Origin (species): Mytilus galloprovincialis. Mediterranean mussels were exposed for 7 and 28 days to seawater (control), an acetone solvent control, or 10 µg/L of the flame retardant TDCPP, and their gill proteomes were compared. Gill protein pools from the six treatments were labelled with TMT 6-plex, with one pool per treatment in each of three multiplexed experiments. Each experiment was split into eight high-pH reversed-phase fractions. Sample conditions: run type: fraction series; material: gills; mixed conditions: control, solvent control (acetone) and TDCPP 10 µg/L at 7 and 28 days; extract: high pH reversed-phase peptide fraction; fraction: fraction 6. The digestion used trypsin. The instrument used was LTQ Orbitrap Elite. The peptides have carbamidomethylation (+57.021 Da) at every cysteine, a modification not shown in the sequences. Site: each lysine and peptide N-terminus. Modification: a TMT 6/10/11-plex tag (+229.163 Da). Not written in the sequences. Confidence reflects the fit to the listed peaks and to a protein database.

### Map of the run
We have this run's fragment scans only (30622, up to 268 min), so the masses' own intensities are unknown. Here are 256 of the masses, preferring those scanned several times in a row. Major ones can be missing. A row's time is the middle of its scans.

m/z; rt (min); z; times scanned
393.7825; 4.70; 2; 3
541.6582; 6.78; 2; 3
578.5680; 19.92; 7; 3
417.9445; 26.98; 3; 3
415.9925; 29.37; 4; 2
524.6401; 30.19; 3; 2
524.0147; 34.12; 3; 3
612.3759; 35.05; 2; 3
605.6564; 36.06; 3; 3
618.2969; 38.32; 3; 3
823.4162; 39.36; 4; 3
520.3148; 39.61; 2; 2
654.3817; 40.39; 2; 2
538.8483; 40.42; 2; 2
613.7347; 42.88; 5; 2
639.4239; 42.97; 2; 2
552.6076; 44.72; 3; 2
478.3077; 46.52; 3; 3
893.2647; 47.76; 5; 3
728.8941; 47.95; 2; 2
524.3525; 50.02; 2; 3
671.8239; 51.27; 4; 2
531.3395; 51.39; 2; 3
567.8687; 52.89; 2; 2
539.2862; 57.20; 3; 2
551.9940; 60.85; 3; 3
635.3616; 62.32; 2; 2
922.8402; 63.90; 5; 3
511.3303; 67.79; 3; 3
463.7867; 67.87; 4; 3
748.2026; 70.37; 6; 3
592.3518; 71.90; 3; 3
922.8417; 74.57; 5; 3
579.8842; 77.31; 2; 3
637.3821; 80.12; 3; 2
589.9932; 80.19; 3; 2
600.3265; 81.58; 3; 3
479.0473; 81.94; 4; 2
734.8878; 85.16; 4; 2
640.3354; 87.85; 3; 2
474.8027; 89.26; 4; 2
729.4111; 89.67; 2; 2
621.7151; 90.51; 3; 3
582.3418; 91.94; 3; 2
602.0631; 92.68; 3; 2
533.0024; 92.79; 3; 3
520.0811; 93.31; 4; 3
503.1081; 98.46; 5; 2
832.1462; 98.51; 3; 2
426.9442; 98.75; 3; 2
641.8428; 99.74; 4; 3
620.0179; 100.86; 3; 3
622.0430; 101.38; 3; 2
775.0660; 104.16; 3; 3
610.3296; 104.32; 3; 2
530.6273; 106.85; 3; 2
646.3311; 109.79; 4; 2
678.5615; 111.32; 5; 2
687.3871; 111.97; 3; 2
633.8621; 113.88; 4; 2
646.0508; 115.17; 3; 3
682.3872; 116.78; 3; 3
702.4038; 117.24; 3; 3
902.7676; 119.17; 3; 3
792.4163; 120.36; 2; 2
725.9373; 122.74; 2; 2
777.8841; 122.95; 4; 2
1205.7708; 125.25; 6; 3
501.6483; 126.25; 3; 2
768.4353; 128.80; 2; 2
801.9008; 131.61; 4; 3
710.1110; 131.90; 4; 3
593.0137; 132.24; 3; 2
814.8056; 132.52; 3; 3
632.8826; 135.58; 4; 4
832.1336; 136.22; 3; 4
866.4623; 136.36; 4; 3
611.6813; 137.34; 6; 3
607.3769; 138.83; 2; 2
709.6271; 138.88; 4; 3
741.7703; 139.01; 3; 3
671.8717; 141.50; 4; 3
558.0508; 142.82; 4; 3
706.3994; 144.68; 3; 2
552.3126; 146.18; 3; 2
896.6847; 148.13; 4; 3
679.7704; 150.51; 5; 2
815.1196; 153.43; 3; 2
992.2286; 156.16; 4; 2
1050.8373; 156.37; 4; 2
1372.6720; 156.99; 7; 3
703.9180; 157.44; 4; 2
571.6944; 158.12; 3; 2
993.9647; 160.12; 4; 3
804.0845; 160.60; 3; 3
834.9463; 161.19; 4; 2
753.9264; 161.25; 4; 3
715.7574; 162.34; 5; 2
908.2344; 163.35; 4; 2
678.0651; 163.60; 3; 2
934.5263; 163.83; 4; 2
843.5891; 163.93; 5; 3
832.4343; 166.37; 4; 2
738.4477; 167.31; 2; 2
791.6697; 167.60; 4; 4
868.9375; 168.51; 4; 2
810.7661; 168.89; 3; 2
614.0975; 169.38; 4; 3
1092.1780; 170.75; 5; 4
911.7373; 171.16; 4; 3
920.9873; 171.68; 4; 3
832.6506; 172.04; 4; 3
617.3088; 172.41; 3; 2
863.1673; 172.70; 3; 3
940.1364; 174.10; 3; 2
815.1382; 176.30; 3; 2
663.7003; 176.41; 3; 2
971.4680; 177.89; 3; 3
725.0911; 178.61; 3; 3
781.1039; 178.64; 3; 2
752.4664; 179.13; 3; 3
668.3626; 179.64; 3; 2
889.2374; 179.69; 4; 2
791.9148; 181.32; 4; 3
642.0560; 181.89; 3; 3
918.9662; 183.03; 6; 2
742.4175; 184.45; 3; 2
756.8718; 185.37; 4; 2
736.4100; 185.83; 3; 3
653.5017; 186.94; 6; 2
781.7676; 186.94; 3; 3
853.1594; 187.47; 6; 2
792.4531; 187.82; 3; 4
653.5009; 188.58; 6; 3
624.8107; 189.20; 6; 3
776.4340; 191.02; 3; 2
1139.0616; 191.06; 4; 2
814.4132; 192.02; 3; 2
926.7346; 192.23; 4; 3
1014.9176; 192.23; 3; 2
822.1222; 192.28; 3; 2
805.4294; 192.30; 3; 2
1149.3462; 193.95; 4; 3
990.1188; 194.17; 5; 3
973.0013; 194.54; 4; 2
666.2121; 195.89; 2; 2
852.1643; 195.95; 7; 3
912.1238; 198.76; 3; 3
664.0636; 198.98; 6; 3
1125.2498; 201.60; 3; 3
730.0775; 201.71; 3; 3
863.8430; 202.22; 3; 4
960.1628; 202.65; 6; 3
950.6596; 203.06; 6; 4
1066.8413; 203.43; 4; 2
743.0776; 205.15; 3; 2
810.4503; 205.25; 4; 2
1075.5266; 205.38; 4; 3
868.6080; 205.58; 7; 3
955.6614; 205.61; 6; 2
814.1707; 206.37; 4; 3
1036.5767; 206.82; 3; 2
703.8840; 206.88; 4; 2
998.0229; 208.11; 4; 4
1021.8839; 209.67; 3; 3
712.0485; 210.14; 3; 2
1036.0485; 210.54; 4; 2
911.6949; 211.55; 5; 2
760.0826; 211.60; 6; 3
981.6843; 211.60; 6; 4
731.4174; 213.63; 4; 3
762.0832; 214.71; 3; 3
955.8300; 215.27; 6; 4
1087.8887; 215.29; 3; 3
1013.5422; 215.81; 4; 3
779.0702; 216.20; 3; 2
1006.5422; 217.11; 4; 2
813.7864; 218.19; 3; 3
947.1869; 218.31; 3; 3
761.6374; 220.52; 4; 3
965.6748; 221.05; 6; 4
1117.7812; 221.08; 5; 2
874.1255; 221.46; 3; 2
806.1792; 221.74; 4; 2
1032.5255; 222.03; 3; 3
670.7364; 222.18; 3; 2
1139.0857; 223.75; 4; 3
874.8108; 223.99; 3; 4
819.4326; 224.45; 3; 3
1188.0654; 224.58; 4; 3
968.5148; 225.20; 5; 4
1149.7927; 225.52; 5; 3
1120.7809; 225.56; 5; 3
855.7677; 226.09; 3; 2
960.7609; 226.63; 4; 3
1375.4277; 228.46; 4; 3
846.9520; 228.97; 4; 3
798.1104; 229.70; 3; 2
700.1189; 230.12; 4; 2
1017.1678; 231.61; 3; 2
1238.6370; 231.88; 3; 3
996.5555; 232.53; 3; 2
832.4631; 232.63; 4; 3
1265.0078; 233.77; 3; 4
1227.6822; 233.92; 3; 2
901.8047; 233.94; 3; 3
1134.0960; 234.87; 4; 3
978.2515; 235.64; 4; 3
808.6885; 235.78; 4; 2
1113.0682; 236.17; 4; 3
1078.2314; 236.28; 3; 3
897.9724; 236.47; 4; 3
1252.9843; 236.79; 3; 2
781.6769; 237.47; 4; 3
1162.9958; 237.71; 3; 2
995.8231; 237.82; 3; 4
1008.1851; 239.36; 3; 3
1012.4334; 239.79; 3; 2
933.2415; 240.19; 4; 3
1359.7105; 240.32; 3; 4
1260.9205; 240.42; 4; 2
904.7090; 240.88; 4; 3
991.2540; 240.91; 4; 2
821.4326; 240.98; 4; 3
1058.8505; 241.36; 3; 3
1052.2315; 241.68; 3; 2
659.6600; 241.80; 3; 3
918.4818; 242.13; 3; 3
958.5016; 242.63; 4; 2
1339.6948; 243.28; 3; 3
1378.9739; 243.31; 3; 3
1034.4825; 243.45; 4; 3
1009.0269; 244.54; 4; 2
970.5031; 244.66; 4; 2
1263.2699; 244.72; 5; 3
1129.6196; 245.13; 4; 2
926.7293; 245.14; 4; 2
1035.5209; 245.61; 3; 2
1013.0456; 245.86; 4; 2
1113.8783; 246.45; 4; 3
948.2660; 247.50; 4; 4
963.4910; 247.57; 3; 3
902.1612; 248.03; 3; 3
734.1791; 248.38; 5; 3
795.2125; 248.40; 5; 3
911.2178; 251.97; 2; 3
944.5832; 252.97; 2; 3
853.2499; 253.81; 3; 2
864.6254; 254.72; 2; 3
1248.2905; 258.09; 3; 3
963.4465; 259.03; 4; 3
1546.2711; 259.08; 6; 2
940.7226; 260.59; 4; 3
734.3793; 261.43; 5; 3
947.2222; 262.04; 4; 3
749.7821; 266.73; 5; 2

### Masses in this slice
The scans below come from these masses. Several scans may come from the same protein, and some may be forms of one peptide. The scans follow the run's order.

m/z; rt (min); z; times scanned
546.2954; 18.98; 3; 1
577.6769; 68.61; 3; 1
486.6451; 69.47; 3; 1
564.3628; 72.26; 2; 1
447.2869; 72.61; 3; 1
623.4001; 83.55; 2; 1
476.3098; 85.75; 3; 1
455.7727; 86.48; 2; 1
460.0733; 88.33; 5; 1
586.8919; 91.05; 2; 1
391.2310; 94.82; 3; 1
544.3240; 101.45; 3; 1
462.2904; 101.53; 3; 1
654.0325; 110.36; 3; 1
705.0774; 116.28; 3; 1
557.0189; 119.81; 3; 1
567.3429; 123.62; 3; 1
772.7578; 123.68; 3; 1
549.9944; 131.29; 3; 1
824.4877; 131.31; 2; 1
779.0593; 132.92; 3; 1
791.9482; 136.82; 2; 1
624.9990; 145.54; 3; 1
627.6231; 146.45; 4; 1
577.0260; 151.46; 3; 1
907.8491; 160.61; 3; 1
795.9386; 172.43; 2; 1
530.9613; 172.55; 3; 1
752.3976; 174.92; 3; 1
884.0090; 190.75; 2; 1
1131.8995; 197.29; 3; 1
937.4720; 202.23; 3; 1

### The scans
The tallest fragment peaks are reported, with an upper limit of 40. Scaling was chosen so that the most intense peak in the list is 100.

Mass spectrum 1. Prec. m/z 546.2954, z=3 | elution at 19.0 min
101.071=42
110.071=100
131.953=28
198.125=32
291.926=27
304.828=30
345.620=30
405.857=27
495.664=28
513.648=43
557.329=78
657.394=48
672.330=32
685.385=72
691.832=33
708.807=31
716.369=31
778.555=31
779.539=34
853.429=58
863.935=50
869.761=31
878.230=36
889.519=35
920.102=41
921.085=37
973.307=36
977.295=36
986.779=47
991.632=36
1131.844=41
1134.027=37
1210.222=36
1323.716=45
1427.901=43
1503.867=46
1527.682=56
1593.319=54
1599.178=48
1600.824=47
Suggested sequence: QAQQVHTSPQQR - highly likely
What each peak is: 110.071: imm. H; 557.329: b3+; 685.385: b4+; 853.429: y7+; 101.071: imm. Q; 716.369: y6+

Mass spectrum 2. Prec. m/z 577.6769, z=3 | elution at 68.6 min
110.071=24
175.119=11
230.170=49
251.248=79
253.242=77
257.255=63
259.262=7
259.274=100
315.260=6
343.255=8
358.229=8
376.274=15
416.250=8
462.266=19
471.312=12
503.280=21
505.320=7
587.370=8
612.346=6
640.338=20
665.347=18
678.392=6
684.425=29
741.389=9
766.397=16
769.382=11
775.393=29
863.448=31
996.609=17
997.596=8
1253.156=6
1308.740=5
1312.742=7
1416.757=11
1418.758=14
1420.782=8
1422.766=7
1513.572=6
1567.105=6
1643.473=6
Suggested sequence: QKLQPTDISSR - highly likely
What each peak is: 230.170: tag ion; 775.393: y7+; 462.266: y4+; 175.119: y1+; 358.229: b1+; 678.392: y10-H2O++

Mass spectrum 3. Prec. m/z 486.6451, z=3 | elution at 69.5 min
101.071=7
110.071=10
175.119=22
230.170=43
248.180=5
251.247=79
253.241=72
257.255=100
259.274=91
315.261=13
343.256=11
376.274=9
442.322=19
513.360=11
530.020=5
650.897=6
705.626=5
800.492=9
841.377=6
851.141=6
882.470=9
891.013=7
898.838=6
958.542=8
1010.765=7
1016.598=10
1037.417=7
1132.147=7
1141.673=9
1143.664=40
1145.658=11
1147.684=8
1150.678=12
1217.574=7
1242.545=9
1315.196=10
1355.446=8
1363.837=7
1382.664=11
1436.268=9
Suggested sequence: IVAQGDKIR - highly likely
What each peak is: 230.170: tag ion; 175.119: y1+; 442.322: b2+; 315.261: a1+; 513.360: b3+; 343.256: b1+; 1016.598: y7+; 101.071: imm. Q

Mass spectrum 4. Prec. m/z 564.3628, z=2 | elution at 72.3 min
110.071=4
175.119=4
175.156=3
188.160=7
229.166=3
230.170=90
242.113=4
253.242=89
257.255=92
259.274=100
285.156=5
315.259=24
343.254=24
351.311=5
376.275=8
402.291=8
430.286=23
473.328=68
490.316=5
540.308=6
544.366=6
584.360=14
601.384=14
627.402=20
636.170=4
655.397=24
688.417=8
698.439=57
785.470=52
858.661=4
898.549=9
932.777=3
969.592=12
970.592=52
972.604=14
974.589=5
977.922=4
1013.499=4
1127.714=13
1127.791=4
Suggested sequence: LSPGAPK - almost certain
What each peak is: 230.170: tag ion; 473.328: y2+; 698.439: y5+; 785.470: y6+; 655.397: b5+; 343.254: b1+; 315.259: a1+; 430.286: b2+; 627.402: a5+; 584.360: b4+; 601.384: y4+; 1127.714: precursor+; 376.275: y1+; 402.291: a2+; 544.366: y3+; 242.113: internal SPG

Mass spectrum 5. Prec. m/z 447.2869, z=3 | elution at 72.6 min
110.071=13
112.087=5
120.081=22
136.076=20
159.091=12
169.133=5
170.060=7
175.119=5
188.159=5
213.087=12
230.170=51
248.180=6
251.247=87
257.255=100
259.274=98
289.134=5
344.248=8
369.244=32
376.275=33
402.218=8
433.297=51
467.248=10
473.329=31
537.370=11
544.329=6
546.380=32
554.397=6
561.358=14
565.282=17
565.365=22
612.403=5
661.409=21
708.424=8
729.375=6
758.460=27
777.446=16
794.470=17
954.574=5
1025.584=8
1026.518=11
Suggested sequence: RPVPDLGK - almost certain
What each peak is: 433.297: y2+; 230.170: tag ion; 376.275: y1+; 546.380: y3+; 758.460: y5+; 565.365: b3-NH3+; 661.409: y4+; 794.470: b5+; 777.446: b5-NH3+; 554.397: a3+; 954.574: y7+; 112.087: imm. R-NH3

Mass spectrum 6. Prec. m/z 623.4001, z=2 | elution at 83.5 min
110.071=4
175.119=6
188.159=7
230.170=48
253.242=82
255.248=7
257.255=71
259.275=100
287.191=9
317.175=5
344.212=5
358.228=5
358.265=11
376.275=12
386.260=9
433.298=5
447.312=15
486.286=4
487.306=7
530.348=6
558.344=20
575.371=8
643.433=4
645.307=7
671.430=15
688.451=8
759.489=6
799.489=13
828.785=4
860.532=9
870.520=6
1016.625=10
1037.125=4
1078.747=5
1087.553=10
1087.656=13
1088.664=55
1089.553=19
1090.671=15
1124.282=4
Suggested sequence: GVTALQAK - almost certain
What each peak is: 230.170: tag ion; 558.344: b4+; 447.312: y2+; 671.430: b5+; 799.489: b6+; 376.275: y1+; 358.265: a2+; 287.191: b1+; 386.260: b2+; 860.532: y6+; 575.371: y3+; 688.451: y4+; 487.306: b3+; 530.348: a4+; 870.520: b7+; 759.489: y5+; 643.433: a5+

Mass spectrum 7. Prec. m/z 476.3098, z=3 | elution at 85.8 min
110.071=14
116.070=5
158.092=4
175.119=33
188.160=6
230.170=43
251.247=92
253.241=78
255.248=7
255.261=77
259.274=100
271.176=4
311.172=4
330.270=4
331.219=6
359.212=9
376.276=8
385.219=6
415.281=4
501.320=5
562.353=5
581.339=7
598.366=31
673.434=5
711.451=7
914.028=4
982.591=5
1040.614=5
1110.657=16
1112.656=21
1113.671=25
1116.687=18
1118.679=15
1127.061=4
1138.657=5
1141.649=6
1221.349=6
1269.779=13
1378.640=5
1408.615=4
Suggested sequence: EKLPVNIR - almost certain
What each peak is: 230.170: tag ion; 175.119: y1+; 598.366: y5+; 359.212: b1+; 711.451: y6+; 581.339: y5-NH3+; 385.219: y3-NH3+; 331.219: a1+; 158.092: y1-NH3+; 271.176: y2-NH3+; 415.281: b3++

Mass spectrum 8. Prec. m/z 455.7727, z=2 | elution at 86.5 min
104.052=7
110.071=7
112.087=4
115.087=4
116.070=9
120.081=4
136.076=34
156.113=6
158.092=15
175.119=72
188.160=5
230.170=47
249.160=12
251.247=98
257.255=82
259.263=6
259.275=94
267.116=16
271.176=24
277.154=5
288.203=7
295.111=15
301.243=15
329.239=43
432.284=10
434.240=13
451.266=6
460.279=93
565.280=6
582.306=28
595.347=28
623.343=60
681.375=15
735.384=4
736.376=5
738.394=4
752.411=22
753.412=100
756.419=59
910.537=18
Suggested sequence: no reliable match

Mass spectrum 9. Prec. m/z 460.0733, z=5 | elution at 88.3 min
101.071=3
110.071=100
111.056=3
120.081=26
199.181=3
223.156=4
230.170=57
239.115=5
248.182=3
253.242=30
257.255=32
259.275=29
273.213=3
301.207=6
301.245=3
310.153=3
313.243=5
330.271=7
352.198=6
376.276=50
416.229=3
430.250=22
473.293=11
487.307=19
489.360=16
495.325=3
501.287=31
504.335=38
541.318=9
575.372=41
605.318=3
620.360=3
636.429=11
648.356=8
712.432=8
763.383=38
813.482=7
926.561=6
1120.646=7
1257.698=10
Suggested sequence: AEAFDKHILTHAQK - almost certain
What each peak is: 110.071: imm. H; 230.170: tag ion; 376.276: y1+; 575.372: y3+; 763.383: b5+; 504.335: y2+; 501.287: b3+; 120.081: imm. F; 430.250: b2+; 487.307: y2-NH3+; 473.293: a3+; 1257.698: b7+; 712.432: y4+; 648.356: b4+; 813.482: y5+; 1120.646: b6+; 301.207: b1+; 926.561: y6+; 352.198: internal LTH; 239.115: internal TH; 495.325: internal KH; 620.360: a4+; 273.213: a1+; 310.153: internal THA; 101.071: imm. Q

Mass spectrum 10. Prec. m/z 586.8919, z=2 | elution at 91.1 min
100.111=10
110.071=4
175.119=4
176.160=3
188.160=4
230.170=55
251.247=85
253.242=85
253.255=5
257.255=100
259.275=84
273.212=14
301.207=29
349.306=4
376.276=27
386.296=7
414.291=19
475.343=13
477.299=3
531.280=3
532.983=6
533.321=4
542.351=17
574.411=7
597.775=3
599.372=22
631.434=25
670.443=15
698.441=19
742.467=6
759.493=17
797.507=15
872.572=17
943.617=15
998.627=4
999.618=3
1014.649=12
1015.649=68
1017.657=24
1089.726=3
Suggested sequence: ALQGVVK - almost certain
What each peak is: 230.170: tag ion; 301.207: b1+; 376.276: y1+; 631.434: y4+; 599.372: b4+; 698.441: b5+; 414.291: b2+; 759.493: y5+; 872.572: y6+; 542.351: b3+; 797.507: b6+; 670.443: a5+; 273.212: a1+; 475.343: y2+; 386.296: a2+; 574.411: y3+; 742.467: y5-NH3+

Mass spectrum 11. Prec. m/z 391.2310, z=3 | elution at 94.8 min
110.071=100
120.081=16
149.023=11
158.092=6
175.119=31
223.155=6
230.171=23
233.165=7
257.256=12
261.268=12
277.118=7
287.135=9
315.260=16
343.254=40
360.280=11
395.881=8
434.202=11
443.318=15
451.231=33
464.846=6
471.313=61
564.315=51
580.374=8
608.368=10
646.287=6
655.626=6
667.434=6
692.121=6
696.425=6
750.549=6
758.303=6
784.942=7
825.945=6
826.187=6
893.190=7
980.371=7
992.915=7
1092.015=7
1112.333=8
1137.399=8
Suggested sequence: LQHLFER - almost certain
What each peak is: 110.071: imm. H; 471.313: b2+; 564.315: y4+; 343.254: b1+; 451.231: y3+; 175.119: y1+; 230.171: tag ion; 315.260: a1+; 120.081: imm. F; 443.318: a2+; 434.202: y3-NH3+; 608.368: b3+; 287.135: y2-NH3+; 580.374: a3+; 277.118: internal FE; 158.092: y1-NH3+

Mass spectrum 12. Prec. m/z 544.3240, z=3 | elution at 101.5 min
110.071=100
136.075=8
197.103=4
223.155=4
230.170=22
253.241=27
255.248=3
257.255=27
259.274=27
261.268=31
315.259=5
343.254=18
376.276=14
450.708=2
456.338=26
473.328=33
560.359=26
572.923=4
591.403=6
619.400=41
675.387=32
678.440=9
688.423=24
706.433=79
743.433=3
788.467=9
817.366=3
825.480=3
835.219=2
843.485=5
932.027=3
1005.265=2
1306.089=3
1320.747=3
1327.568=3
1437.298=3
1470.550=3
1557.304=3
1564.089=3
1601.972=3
Suggested sequence: ILYSHIDSPK - almost certain
What each peak is: 110.071: imm. H; 706.433: b4+; 619.400: b3+; 473.328: y2+; 675.387: y4+; 456.338: b2+; 560.359: y3+; 688.423: b4-H2O+; 230.170: tag ion; 343.254: b1+; 376.276: y1+; 788.467: y5+; 678.440: a4+; 136.075: imm. Y; 591.403: a3+; 315.259: a1+; 843.485: b5+; 825.480: b5-H2O+

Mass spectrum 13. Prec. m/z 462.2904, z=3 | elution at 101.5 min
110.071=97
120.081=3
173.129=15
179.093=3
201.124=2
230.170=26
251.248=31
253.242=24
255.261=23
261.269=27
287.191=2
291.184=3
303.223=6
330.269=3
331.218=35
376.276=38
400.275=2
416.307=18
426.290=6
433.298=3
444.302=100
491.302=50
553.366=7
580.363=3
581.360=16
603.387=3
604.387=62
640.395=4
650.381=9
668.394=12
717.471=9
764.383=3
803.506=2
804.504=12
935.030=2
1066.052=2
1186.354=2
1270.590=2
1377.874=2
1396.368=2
Suggested sequence: TLHSILDK - almost certain
What each peak is: 444.302: b2+; 110.071: imm. H; 604.387: y3+; 491.302: y2+; 376.276: y1+; 331.218: b1+; 230.170: tag ion; 416.307: a2+; 581.360: b3+; 173.129: internal SI-CO; 804.504: y5+; 668.394: b4+; 717.471: y4+; 650.381: b4-H2O+; 553.366: a3+; 426.290: b2-H2O+; 303.223: a1+; 640.395: a4+; 291.184: b3++; 201.124: internal SI

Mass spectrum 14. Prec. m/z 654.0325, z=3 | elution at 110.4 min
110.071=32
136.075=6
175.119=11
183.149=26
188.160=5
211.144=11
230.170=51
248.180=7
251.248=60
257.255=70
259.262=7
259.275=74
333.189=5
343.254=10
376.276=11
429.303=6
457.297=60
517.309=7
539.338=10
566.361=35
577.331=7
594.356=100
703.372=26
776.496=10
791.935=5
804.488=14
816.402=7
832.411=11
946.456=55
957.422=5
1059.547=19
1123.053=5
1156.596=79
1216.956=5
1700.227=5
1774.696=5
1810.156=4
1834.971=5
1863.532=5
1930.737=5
Suggested sequence: LNHPLPLNEGEALASR - almost certain
What each peak is: 594.356: b3+; 1156.596: y11+; 457.297: b2+; 946.456: y9+; 230.170: tag ion; 566.361: a3+; 110.071: imm. H; 703.372: y7+; 183.149: internal PL-CO; 1059.547: y10+; 804.488: b5+; 175.119: y1+; 832.411: y8+; 211.144: internal PL; 343.254: b1+; 776.496: a5+; 517.309: y5+; 577.331: b3-NH3+; 429.303: a2+; 333.189: y3+

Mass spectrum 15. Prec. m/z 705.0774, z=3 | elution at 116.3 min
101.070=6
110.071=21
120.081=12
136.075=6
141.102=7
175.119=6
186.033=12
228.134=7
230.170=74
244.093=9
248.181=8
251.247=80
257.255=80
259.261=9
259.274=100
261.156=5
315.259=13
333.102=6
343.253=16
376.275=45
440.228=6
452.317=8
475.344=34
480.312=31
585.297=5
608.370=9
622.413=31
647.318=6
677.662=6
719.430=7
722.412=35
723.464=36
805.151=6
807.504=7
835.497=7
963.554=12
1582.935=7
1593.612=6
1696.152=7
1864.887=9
Suggested sequence: IHQNIQAENLTFVK - almost certain
What each peak is: 230.170: tag ion; 376.275: y1+; 723.464: y4+; 722.412: b4+; 475.344: y2+; 480.312: b2+; 622.413: y3+; 110.071: imm. H; 343.253: b1+; 315.259: a1+; 120.081: imm. F; 963.554: b6+; 608.370: b3+; 452.317: a2+; 807.504: a5+; 835.497: b5+; 101.070: imm. Q

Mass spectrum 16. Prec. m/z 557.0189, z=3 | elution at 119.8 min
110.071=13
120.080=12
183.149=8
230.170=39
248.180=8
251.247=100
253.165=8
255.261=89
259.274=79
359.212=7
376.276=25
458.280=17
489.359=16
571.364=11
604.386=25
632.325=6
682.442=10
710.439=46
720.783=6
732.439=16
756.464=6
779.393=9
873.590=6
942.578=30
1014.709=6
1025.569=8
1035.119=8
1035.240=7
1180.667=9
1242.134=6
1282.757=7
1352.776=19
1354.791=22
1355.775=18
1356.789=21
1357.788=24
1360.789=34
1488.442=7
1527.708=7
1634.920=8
Suggested sequence: EVLRPLQDLK - almost certain
What each peak is: 710.439: b4-NH3+; 230.170: tag ion; 942.578: y6+; 604.386: y3+; 376.276: y1+; 458.280: b2+; 489.359: y2+; 732.439: y4+; 571.364: b3+; 359.212: b1+

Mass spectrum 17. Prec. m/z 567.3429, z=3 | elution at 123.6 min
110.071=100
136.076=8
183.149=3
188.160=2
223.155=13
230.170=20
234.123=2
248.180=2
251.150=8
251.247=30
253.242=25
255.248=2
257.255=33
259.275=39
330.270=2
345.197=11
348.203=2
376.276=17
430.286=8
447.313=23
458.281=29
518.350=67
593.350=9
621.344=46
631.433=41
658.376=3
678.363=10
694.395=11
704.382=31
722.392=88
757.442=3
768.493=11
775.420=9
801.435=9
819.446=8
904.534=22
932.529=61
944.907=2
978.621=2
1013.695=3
Suggested sequence: DLYTPLHIAAK - almost certain
What each peak is: 110.071: imm. H; 722.392: b4+; 518.350: y3+; 932.529: b6+; 621.344: b3+; 631.433: y4+; 704.382: b4-H2O+; 458.281: b2+; 447.313: y2+; 904.534: a6+; 230.170: tag ion; 376.276: y1+; 223.155: internal LH-CO; 345.197: b1+; 768.493: y5+; 694.395: a4+; 593.350: a3+; 801.435: b5-H2O+; 251.150: internal LH; 819.446: b5+; 136.076: imm. Y; 430.286: a2+; 978.621: y7+; 348.203: internal PLH

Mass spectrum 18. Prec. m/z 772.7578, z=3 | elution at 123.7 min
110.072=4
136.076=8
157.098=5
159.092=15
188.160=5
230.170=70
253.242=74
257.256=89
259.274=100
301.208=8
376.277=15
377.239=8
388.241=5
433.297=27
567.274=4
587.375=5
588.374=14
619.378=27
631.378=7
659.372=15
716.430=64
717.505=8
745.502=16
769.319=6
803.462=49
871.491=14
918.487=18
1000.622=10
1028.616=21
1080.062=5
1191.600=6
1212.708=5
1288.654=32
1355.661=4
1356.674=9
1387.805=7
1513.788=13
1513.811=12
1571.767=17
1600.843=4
Suggested sequence: ASKPGEPSWDSPWGK - almost certain
What each peak is: 230.170: tag ion; 716.430: y4+; 803.462: y5+; 1288.654: y9+; 433.297: y2+; 619.378: y3+; 1028.616: b6+; 918.487: y6+; 1571.767: y12+; 745.502: b3+; 376.277: y1+; 159.092: imm. W; 1513.811: b10+; 1000.622: a6+; 301.208: b1+; 717.505: a3+; 1191.600: y8+; 388.241: b2+; 1212.708: b8+; 1600.843: b11+

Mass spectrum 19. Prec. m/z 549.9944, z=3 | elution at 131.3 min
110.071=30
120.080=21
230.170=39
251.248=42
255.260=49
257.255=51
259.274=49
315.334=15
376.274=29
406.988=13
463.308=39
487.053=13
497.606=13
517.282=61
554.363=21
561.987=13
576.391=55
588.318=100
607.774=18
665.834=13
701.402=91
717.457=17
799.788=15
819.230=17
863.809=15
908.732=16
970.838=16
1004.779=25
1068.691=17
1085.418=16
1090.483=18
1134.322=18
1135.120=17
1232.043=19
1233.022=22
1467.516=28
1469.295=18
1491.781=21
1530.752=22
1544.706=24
Suggested sequence: TADAIVNSALSK - almost certain
What each peak is: 588.318: b4+; 701.402: b5+; 517.282: b3+; 576.391: y3+; 463.308: y2+; 230.170: tag ion; 376.274: y1+

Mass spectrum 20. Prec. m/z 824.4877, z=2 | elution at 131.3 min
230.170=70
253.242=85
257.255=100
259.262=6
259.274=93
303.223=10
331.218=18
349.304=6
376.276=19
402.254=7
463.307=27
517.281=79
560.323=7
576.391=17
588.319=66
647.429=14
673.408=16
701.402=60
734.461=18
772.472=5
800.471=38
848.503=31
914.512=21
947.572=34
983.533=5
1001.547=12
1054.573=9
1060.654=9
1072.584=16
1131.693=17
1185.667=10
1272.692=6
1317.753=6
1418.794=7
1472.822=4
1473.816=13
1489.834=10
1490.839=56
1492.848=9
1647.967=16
Same neutral mass as scan 19, in a different charge state and at about the same time. The peaks in common include scan 19's b3+, b4+, b5+, y1+, y2+ and y3+.
Suggested sequence: TADAIVNSALSK - almost certain
What each peak is: 517.281: b3+; 230.170: tag ion; 588.319: b4+; 701.402: b5+; 800.471: b6+; 947.572: y7+; 848.503: y6+; 463.307: y2+; 914.512: b7+; 376.276: y1+; 734.461: y5+; 331.218: b1+; 576.391: y3+; 1131.693: y9+; 1647.967: precursor+; 1072.584: b9+; 673.408: a5+; 647.429: y4+; 1001.547: b8+; 303.223: a1+; 1185.667: b10+; 1060.654: y8+; 1054.573: b9-H2O+; 560.323: a4+; 402.254: b2+; 1272.692: b11+; 1317.753: y11+; 772.472: a6+; 983.533: b8-H2O+

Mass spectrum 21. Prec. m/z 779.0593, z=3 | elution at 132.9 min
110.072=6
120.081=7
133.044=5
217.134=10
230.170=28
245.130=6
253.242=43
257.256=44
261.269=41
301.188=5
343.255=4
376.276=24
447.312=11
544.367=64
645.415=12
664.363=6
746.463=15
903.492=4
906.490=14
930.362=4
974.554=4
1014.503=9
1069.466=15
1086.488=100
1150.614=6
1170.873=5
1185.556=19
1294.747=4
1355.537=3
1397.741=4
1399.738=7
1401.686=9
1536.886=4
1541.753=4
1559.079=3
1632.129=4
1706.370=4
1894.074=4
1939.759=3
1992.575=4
Suggested sequence: RYDFCDVPFCTTPAK - almost certain
What each peak is: 1086.488: b6+; 544.367: y3+; 230.170: tag ion; 376.276: y1+; 1185.556: b7+; 1069.466: b6-NH3+; 746.463: y5+; 906.490: y6+; 645.415: y4+; 447.312: y2+; 217.134: internal PF-CO; 120.081: imm. F; 1150.614: y8+; 664.363: b3+; 245.130: internal PF; 133.044: imm. C(cam)

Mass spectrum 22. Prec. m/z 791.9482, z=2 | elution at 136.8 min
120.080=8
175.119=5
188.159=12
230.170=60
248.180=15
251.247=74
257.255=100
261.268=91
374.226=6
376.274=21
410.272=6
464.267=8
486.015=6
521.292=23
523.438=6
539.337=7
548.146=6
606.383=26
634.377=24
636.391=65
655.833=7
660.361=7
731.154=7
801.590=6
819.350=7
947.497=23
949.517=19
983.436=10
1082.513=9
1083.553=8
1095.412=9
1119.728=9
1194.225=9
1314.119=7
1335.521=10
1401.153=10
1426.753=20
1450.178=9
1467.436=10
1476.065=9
Suggested sequence: FSGLPTDPYK - almost certain
What each peak is: 636.391: y3+; 230.170: tag ion; 606.383: a4+; 634.377: b4+; 947.497: b7+; 521.292: b3+; 376.274: y1+; 949.517: y6+; 120.080: imm. F; 464.267: b2+; 539.337: y2+

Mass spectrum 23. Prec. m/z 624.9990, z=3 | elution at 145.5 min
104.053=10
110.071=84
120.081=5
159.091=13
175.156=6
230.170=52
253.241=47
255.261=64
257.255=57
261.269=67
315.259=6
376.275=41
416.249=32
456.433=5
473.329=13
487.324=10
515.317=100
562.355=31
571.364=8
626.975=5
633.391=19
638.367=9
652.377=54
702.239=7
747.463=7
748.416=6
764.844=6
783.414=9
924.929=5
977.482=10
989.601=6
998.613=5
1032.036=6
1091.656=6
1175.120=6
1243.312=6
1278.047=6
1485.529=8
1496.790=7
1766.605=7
Suggested sequence: WVHMIDNDAWK - almost certain
What each peak is: 515.317: b2+; 110.071: imm. H; 652.377: b3+; 230.170: tag ion; 376.275: y1+; 416.249: b1+; 562.355: y2+; 633.391: y3+; 159.091: imm. W; 977.482: y6+; 104.053: imm. M; 487.324: a2+; 783.414: b4+; 748.416: y4+

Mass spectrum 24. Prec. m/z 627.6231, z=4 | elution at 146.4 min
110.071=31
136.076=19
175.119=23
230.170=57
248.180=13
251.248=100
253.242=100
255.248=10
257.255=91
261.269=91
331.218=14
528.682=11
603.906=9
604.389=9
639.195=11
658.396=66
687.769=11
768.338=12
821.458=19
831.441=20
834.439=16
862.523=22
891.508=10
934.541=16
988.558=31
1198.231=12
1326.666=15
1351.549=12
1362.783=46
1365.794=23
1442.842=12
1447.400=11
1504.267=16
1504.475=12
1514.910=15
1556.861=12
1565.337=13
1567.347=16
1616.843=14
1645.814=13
Suggested sequence: TIVDYILKDPTEKER - almost certain
What each peak is: 658.396: b4+; 230.170: tag ion; 988.558: y6+; 175.119: y1+; 821.458: b5+; 136.076: imm. Y; 934.541: b6+; 331.218: b1+; 1442.842: y8-H2O+; 891.508: y5+

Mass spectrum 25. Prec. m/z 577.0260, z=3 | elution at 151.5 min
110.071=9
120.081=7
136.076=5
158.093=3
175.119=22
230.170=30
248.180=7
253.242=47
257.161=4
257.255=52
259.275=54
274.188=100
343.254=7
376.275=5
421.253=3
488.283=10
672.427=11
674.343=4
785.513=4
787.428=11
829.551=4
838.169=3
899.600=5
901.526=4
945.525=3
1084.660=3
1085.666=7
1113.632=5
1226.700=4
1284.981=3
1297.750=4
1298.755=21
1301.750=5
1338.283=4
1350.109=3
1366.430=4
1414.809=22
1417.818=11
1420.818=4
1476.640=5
Suggested sequence: IKEILADVDVR - almost certain
What each peak is: 274.188: y2+; 230.170: tag ion; 175.119: y1+; 787.428: y7+; 488.283: y4+; 343.254: b1+; 829.551: b3+; 674.343: y6+; 257.161: y2-NH3+; 158.093: y1-NH3+

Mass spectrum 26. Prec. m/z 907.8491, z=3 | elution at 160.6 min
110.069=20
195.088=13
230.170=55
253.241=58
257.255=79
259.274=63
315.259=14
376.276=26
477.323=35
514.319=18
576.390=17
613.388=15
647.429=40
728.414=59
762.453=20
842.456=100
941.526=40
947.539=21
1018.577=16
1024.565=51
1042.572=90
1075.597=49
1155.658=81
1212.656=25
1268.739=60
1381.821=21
Suggested sequence: LGNVDNVTLLLQHGANADAVTK - almost certain
What each peak is: 842.456: b6+; 1042.572: b8+; 1155.658: b9+; 1268.739: b10+; 728.414: b5+; 230.170: tag ion; 1024.565: b8-H2O+; 1075.597: y9+; 941.526: b7+; 647.429: y4+; 477.323: y2+; 376.276: y1+; 1212.656: y10+; 1381.821: b11+; 947.539: y7+; 110.069: imm. H; 762.453: y5+; 514.319: b3+; 576.390: y3+; 1018.577: y8+; 613.388: b4+; 315.259: a1+; 195.088: internal HG

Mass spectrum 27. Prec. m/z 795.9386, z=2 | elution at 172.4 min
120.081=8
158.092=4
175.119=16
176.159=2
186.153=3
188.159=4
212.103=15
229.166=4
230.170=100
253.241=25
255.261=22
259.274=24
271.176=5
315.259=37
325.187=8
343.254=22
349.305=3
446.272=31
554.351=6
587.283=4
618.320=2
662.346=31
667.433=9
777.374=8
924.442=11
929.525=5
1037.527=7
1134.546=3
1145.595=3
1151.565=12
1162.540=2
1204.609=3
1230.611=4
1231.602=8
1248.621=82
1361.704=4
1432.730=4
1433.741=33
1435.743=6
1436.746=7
Suggested sequence: IPNIFDTDSALR - almost certain
What each peak is: 230.170: tag ion; 1248.621: y11+; 315.259: a1+; 662.346: y6+; 446.272: y4+; 343.254: b1+; 175.119: y1+; 212.103: internal PN; 1151.565: y10+; 924.442: y8+; 667.433: b4+; 120.081: imm. F; 325.187: internal PNI; 777.374: y7+; 1231.602: y11-NH3+; 1037.527: y9+; 554.351: b3+; 929.525: b6+; 271.176: y2-NH3+; 1230.611: y11-H2O+; 158.092: y1-NH3+; 587.283: internal PNIFD; 1134.546: y10-NH3+; 1145.595: b8+

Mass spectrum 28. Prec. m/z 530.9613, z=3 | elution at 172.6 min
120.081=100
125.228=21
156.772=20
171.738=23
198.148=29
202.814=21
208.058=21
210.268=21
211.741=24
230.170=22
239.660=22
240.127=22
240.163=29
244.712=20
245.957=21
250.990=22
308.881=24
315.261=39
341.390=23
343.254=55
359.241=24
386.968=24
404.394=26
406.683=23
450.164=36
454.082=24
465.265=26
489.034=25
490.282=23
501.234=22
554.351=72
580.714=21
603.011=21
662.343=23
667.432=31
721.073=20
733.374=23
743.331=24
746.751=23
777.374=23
Same neutral mass as scan 27, at another charge and at about the same time. The peaks in common include that scan's b1+, b3+, b4+, y6+ and y7+.
Suggested sequence: IPNIFDTDSALR - almost certain
What each peak is: 120.081: imm. F; 554.351: b3+; 343.254: b1+; 315.261: a1+; 667.432: b4+; 359.241: y3+; 777.374: y7+; 662.343: y6+; 230.170: tag ion

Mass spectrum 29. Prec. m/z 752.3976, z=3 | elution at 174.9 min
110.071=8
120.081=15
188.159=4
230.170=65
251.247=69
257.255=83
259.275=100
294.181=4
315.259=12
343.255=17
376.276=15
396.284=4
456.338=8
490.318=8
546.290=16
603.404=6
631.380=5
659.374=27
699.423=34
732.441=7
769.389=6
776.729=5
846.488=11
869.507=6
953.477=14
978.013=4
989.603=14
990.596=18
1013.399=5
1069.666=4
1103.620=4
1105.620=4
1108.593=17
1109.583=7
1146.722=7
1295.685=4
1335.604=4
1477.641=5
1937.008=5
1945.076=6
Suggested sequence: QGMLPLTFANPSDYDK - highly likely
What each peak is: 230.170: tag ion; 659.374: b4+; 546.290: b3+; 120.081: imm. F; 376.276: y1+; 953.477: y6+; 869.507: b6+; 769.389: y4+; 631.380: a4+

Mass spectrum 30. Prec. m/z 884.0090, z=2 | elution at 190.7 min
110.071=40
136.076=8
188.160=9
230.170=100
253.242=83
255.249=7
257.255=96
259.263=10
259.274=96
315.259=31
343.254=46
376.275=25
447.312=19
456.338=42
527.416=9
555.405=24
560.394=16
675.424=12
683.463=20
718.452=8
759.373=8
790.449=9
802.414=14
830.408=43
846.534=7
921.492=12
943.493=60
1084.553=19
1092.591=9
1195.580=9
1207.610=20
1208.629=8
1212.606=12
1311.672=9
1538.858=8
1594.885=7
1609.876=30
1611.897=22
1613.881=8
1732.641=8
Suggested sequence: ILVQYMDDLAK - almost certain
What each peak is: 230.170: tag ion; 343.254: b1+; 456.338: b2+; 315.259: a1+; 376.275: y1+; 555.405: b3+; 683.463: b4+; 1207.610: b8+; 447.312: y2+; 1084.553: y7+; 560.394: y3+; 921.492: y6+; 675.424: y4+; 1212.606: y8+; 1311.672: y9+; 527.416: a3+; 1195.580: y8-NH3+; 1092.591: b7+; 790.449: y5+; 136.076: imm. Y; 846.534: b5+

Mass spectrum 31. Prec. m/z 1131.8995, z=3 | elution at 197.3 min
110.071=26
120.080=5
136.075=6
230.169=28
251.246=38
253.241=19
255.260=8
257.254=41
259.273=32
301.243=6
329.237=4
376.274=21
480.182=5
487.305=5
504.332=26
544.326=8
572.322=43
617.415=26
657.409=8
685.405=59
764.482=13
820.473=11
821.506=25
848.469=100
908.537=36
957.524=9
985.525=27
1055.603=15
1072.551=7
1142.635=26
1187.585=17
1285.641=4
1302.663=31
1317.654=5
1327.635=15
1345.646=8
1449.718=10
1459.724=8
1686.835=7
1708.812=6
Suggested sequence: VNEIYHSDGTLLDGSNFCSFSGFLQK - almost certain
What each peak is: 848.469: b5+; 685.405: b4+; 572.322: b3+; 908.537: y6+; 1302.663: y9+; 230.169: tag ion; 985.525: b6+; 617.415: y3+; 504.332: y2+; 1142.635: y8+; 110.071: imm. H; 821.506: y5+; 376.274: y1+; 1187.585: b8+; 1327.635: b10-H2O+; 1055.603: y7+; 764.482: y4+; 820.473: a5+; 657.409: a4+; 544.326: a3+; 1345.646: b10+; 1686.835: b13+; 1072.551: b7+; 301.243: a1+; 136.075: imm. Y; 1317.654: a10+; 120.080: imm. F; 487.305: y2-NH3+; 329.237: b1+; 1285.641: y9-NH3+

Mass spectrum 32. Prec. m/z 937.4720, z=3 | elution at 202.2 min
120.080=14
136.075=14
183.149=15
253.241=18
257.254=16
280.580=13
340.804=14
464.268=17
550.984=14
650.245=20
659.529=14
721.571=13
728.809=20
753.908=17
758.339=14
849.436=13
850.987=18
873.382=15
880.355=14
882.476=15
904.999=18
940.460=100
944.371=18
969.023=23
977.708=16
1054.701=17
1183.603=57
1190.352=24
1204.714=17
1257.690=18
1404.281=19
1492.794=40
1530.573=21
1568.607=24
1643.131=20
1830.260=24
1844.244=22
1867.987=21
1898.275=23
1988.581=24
Suggested sequence: AYPTYDFACPIVDSVEGVTHALR - about even
What each peak is: 940.460: b6+; 1183.603: y11+; 1492.794: y14+; 464.268: b2+; 882.476: y8+; 136.075: imm. Y; 120.080: imm. F

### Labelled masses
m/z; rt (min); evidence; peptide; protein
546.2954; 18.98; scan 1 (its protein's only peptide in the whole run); QAQQVHTSPQQR; AKNA (A0A8B6EZA7) (rests on one peptide)
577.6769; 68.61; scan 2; QKLQPTDISSR; Uncharacterized protein (A0A8B6FGP2)
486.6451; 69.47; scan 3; IVAQGDKIR; a variant or close relative of glutamate--tRNA ligase (A0A8B6CIW3)
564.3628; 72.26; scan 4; LSPGAPK; Ankyrin (A0A8B6H9A3)
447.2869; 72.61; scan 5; RPVPDLGK; Ubiquitin carboxyl-terminal hydrolase 9/24 (A0A8B6GIG5)
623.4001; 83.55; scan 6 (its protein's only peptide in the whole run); GVTALQAK; WW domain-binding protein 11 (A0A8B6D1K9) (rests on one peptide)
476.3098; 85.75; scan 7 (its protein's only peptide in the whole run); EKLPVNIR; Uncharacterized protein (A0A8B6H3J0) (rests on one peptide)
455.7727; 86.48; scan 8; unassigned; -
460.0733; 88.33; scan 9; AEAFDKHILTHAQK; Metalloendopeptidase (A0A8B6HP21)
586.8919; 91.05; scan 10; ALQGVVK; protein disulfide-isomerase (A0A8B6FXU3)
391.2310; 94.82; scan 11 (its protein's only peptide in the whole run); LQHLFER; Phosphatidylinositol 4-kinase type 2 (A0A8B6FSX9) (rests on one peptide)
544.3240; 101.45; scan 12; ILYSHIDSPK; Aconitate hydratase, mitochondrial (A0A8B6CGZ3)
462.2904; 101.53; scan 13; TLHSILDK; Uncharacterized protein (A0A8B6C383)
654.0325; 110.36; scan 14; LNHPLPLNEGEALASR; Ankyrin (A0A8B6H9A3)
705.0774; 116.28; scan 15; IHQNIQAENLTFVK; Ubiquitin carboxyl-terminal hydrolase 9/24 (A0A8B6GIG5)
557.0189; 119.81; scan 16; EVLRPLQDLK; Uncharacterized protein (A0A8B6FGP2)
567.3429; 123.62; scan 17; DLYTPLHIAAK; Ankyrin (A0A8B6H9A3)
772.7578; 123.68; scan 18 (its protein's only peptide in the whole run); ASKPGEPSWDSPWGK; cysteine--tRNA ligase (A0A8B6F3Y2) (rests on one peptide)
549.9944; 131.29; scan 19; TADAIVNSALSK; protein disulfide-isomerase (A0A8B6FXU3)
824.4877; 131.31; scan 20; TADAIVNSALSK; protein disulfide-isomerase (A0A8B6FXU3)
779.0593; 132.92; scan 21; RYDFCDVPFCTTPAK; Metalloendopeptidase (A0A8B6HP21)
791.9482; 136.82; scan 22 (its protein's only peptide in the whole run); FSGLPTDPYK; ADP-ribosyl cyclase/cyclic ADP-ribose hydrolase (A0A8B6FBX6) (rests on one peptide)
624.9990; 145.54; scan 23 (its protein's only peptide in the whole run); WVHMIDNDAWK; Uncharacterized protein (A0A8B6D6S3) (rests on one peptide)
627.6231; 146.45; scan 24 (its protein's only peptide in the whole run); TIVDYILKDPTEKER; Dynein axonemal heavy chain (A0A8B6GAC4) (rests on one peptide)
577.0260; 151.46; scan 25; IKEILADVDVR; Protein phosphatase 1B (A0A8B6FGQ8)
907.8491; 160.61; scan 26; LGNVDNVTLLLQHGANADAVTK; Ankyrin (A0A8B6H9A3)
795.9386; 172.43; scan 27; IPNIFDTDSALR; Uncharacterized protein (A0A8B6C383)
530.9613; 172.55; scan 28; IPNIFDTDSALR; Uncharacterized protein (A0A8B6C383)
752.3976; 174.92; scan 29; QGMLPLTFANPSDYDK; Aconitate hydratase, mitochondrial (A0A8B6CGZ3)
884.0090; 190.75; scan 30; ILVQYMDDLAK; Transcription elongation regulator 1 (A0A8B6FQY8)
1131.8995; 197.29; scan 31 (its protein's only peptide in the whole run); VNEIYHSDGTLLDGSNFCSFSGFLQK; C1q domain-containing protein (A0A8B6DVP0) (rests on one peptide)
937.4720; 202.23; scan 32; AYPTYDFACPIVDSVEGVTHALR (uncertain); glutamate--tRNA ligase (A0A8B6CIW3), if the peptide is right

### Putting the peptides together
- Scans 2 and 16: 2 peptides of Uncharacterized protein (MGAL_10B020840, A0A8B6FGP2). These scans cover residues 515-524 and 529-539 of its 820 residues.
- Scans 4, 14, 17 and 26: 4 peptides of Ankyrin (MGAL_10B052103, A0A8B6H9A3). These scans cover residues 465-497, 1074-1080 and 1165-1180 of its 1193 residues.
- Scans 5 and 15: 2 peptides of Ubiquitin carboxyl-terminal hydrolase 9/24 (MGAL_10B070485, A0A8B6GIG5). These scans cover residues 748-755 and 787-800 of its 1310 residues.
- Scans 9 and 21: 2 peptides of Metalloendopeptidase (MGAL_10B021822, A0A8B6HP21). These scans cover residues 113-126 and 1010-1024 of its 1432 residues.
- Scans 10, 19 and 20: 2 peptides of protein disulfide-isomerase (MGAL_10B043772, A0A8B6FXU3). These scans cover residues 25-31 and 73-84 of its 407 residues.
- Scans 12 and 29: 2 peptides of Aconitate hydratase, mitochondrial (MGAL_10B008954, A0A8B6CGZ3). These scans cover residues 71-80 and 704-719 of its 782 residues.
- Scans 13, 27 and 28: 2 peptides of Uncharacterized protein (MGAL_10B081893, A0A8B6C383). These scans cover residues 147-154 and 253-264 of its 517 residues.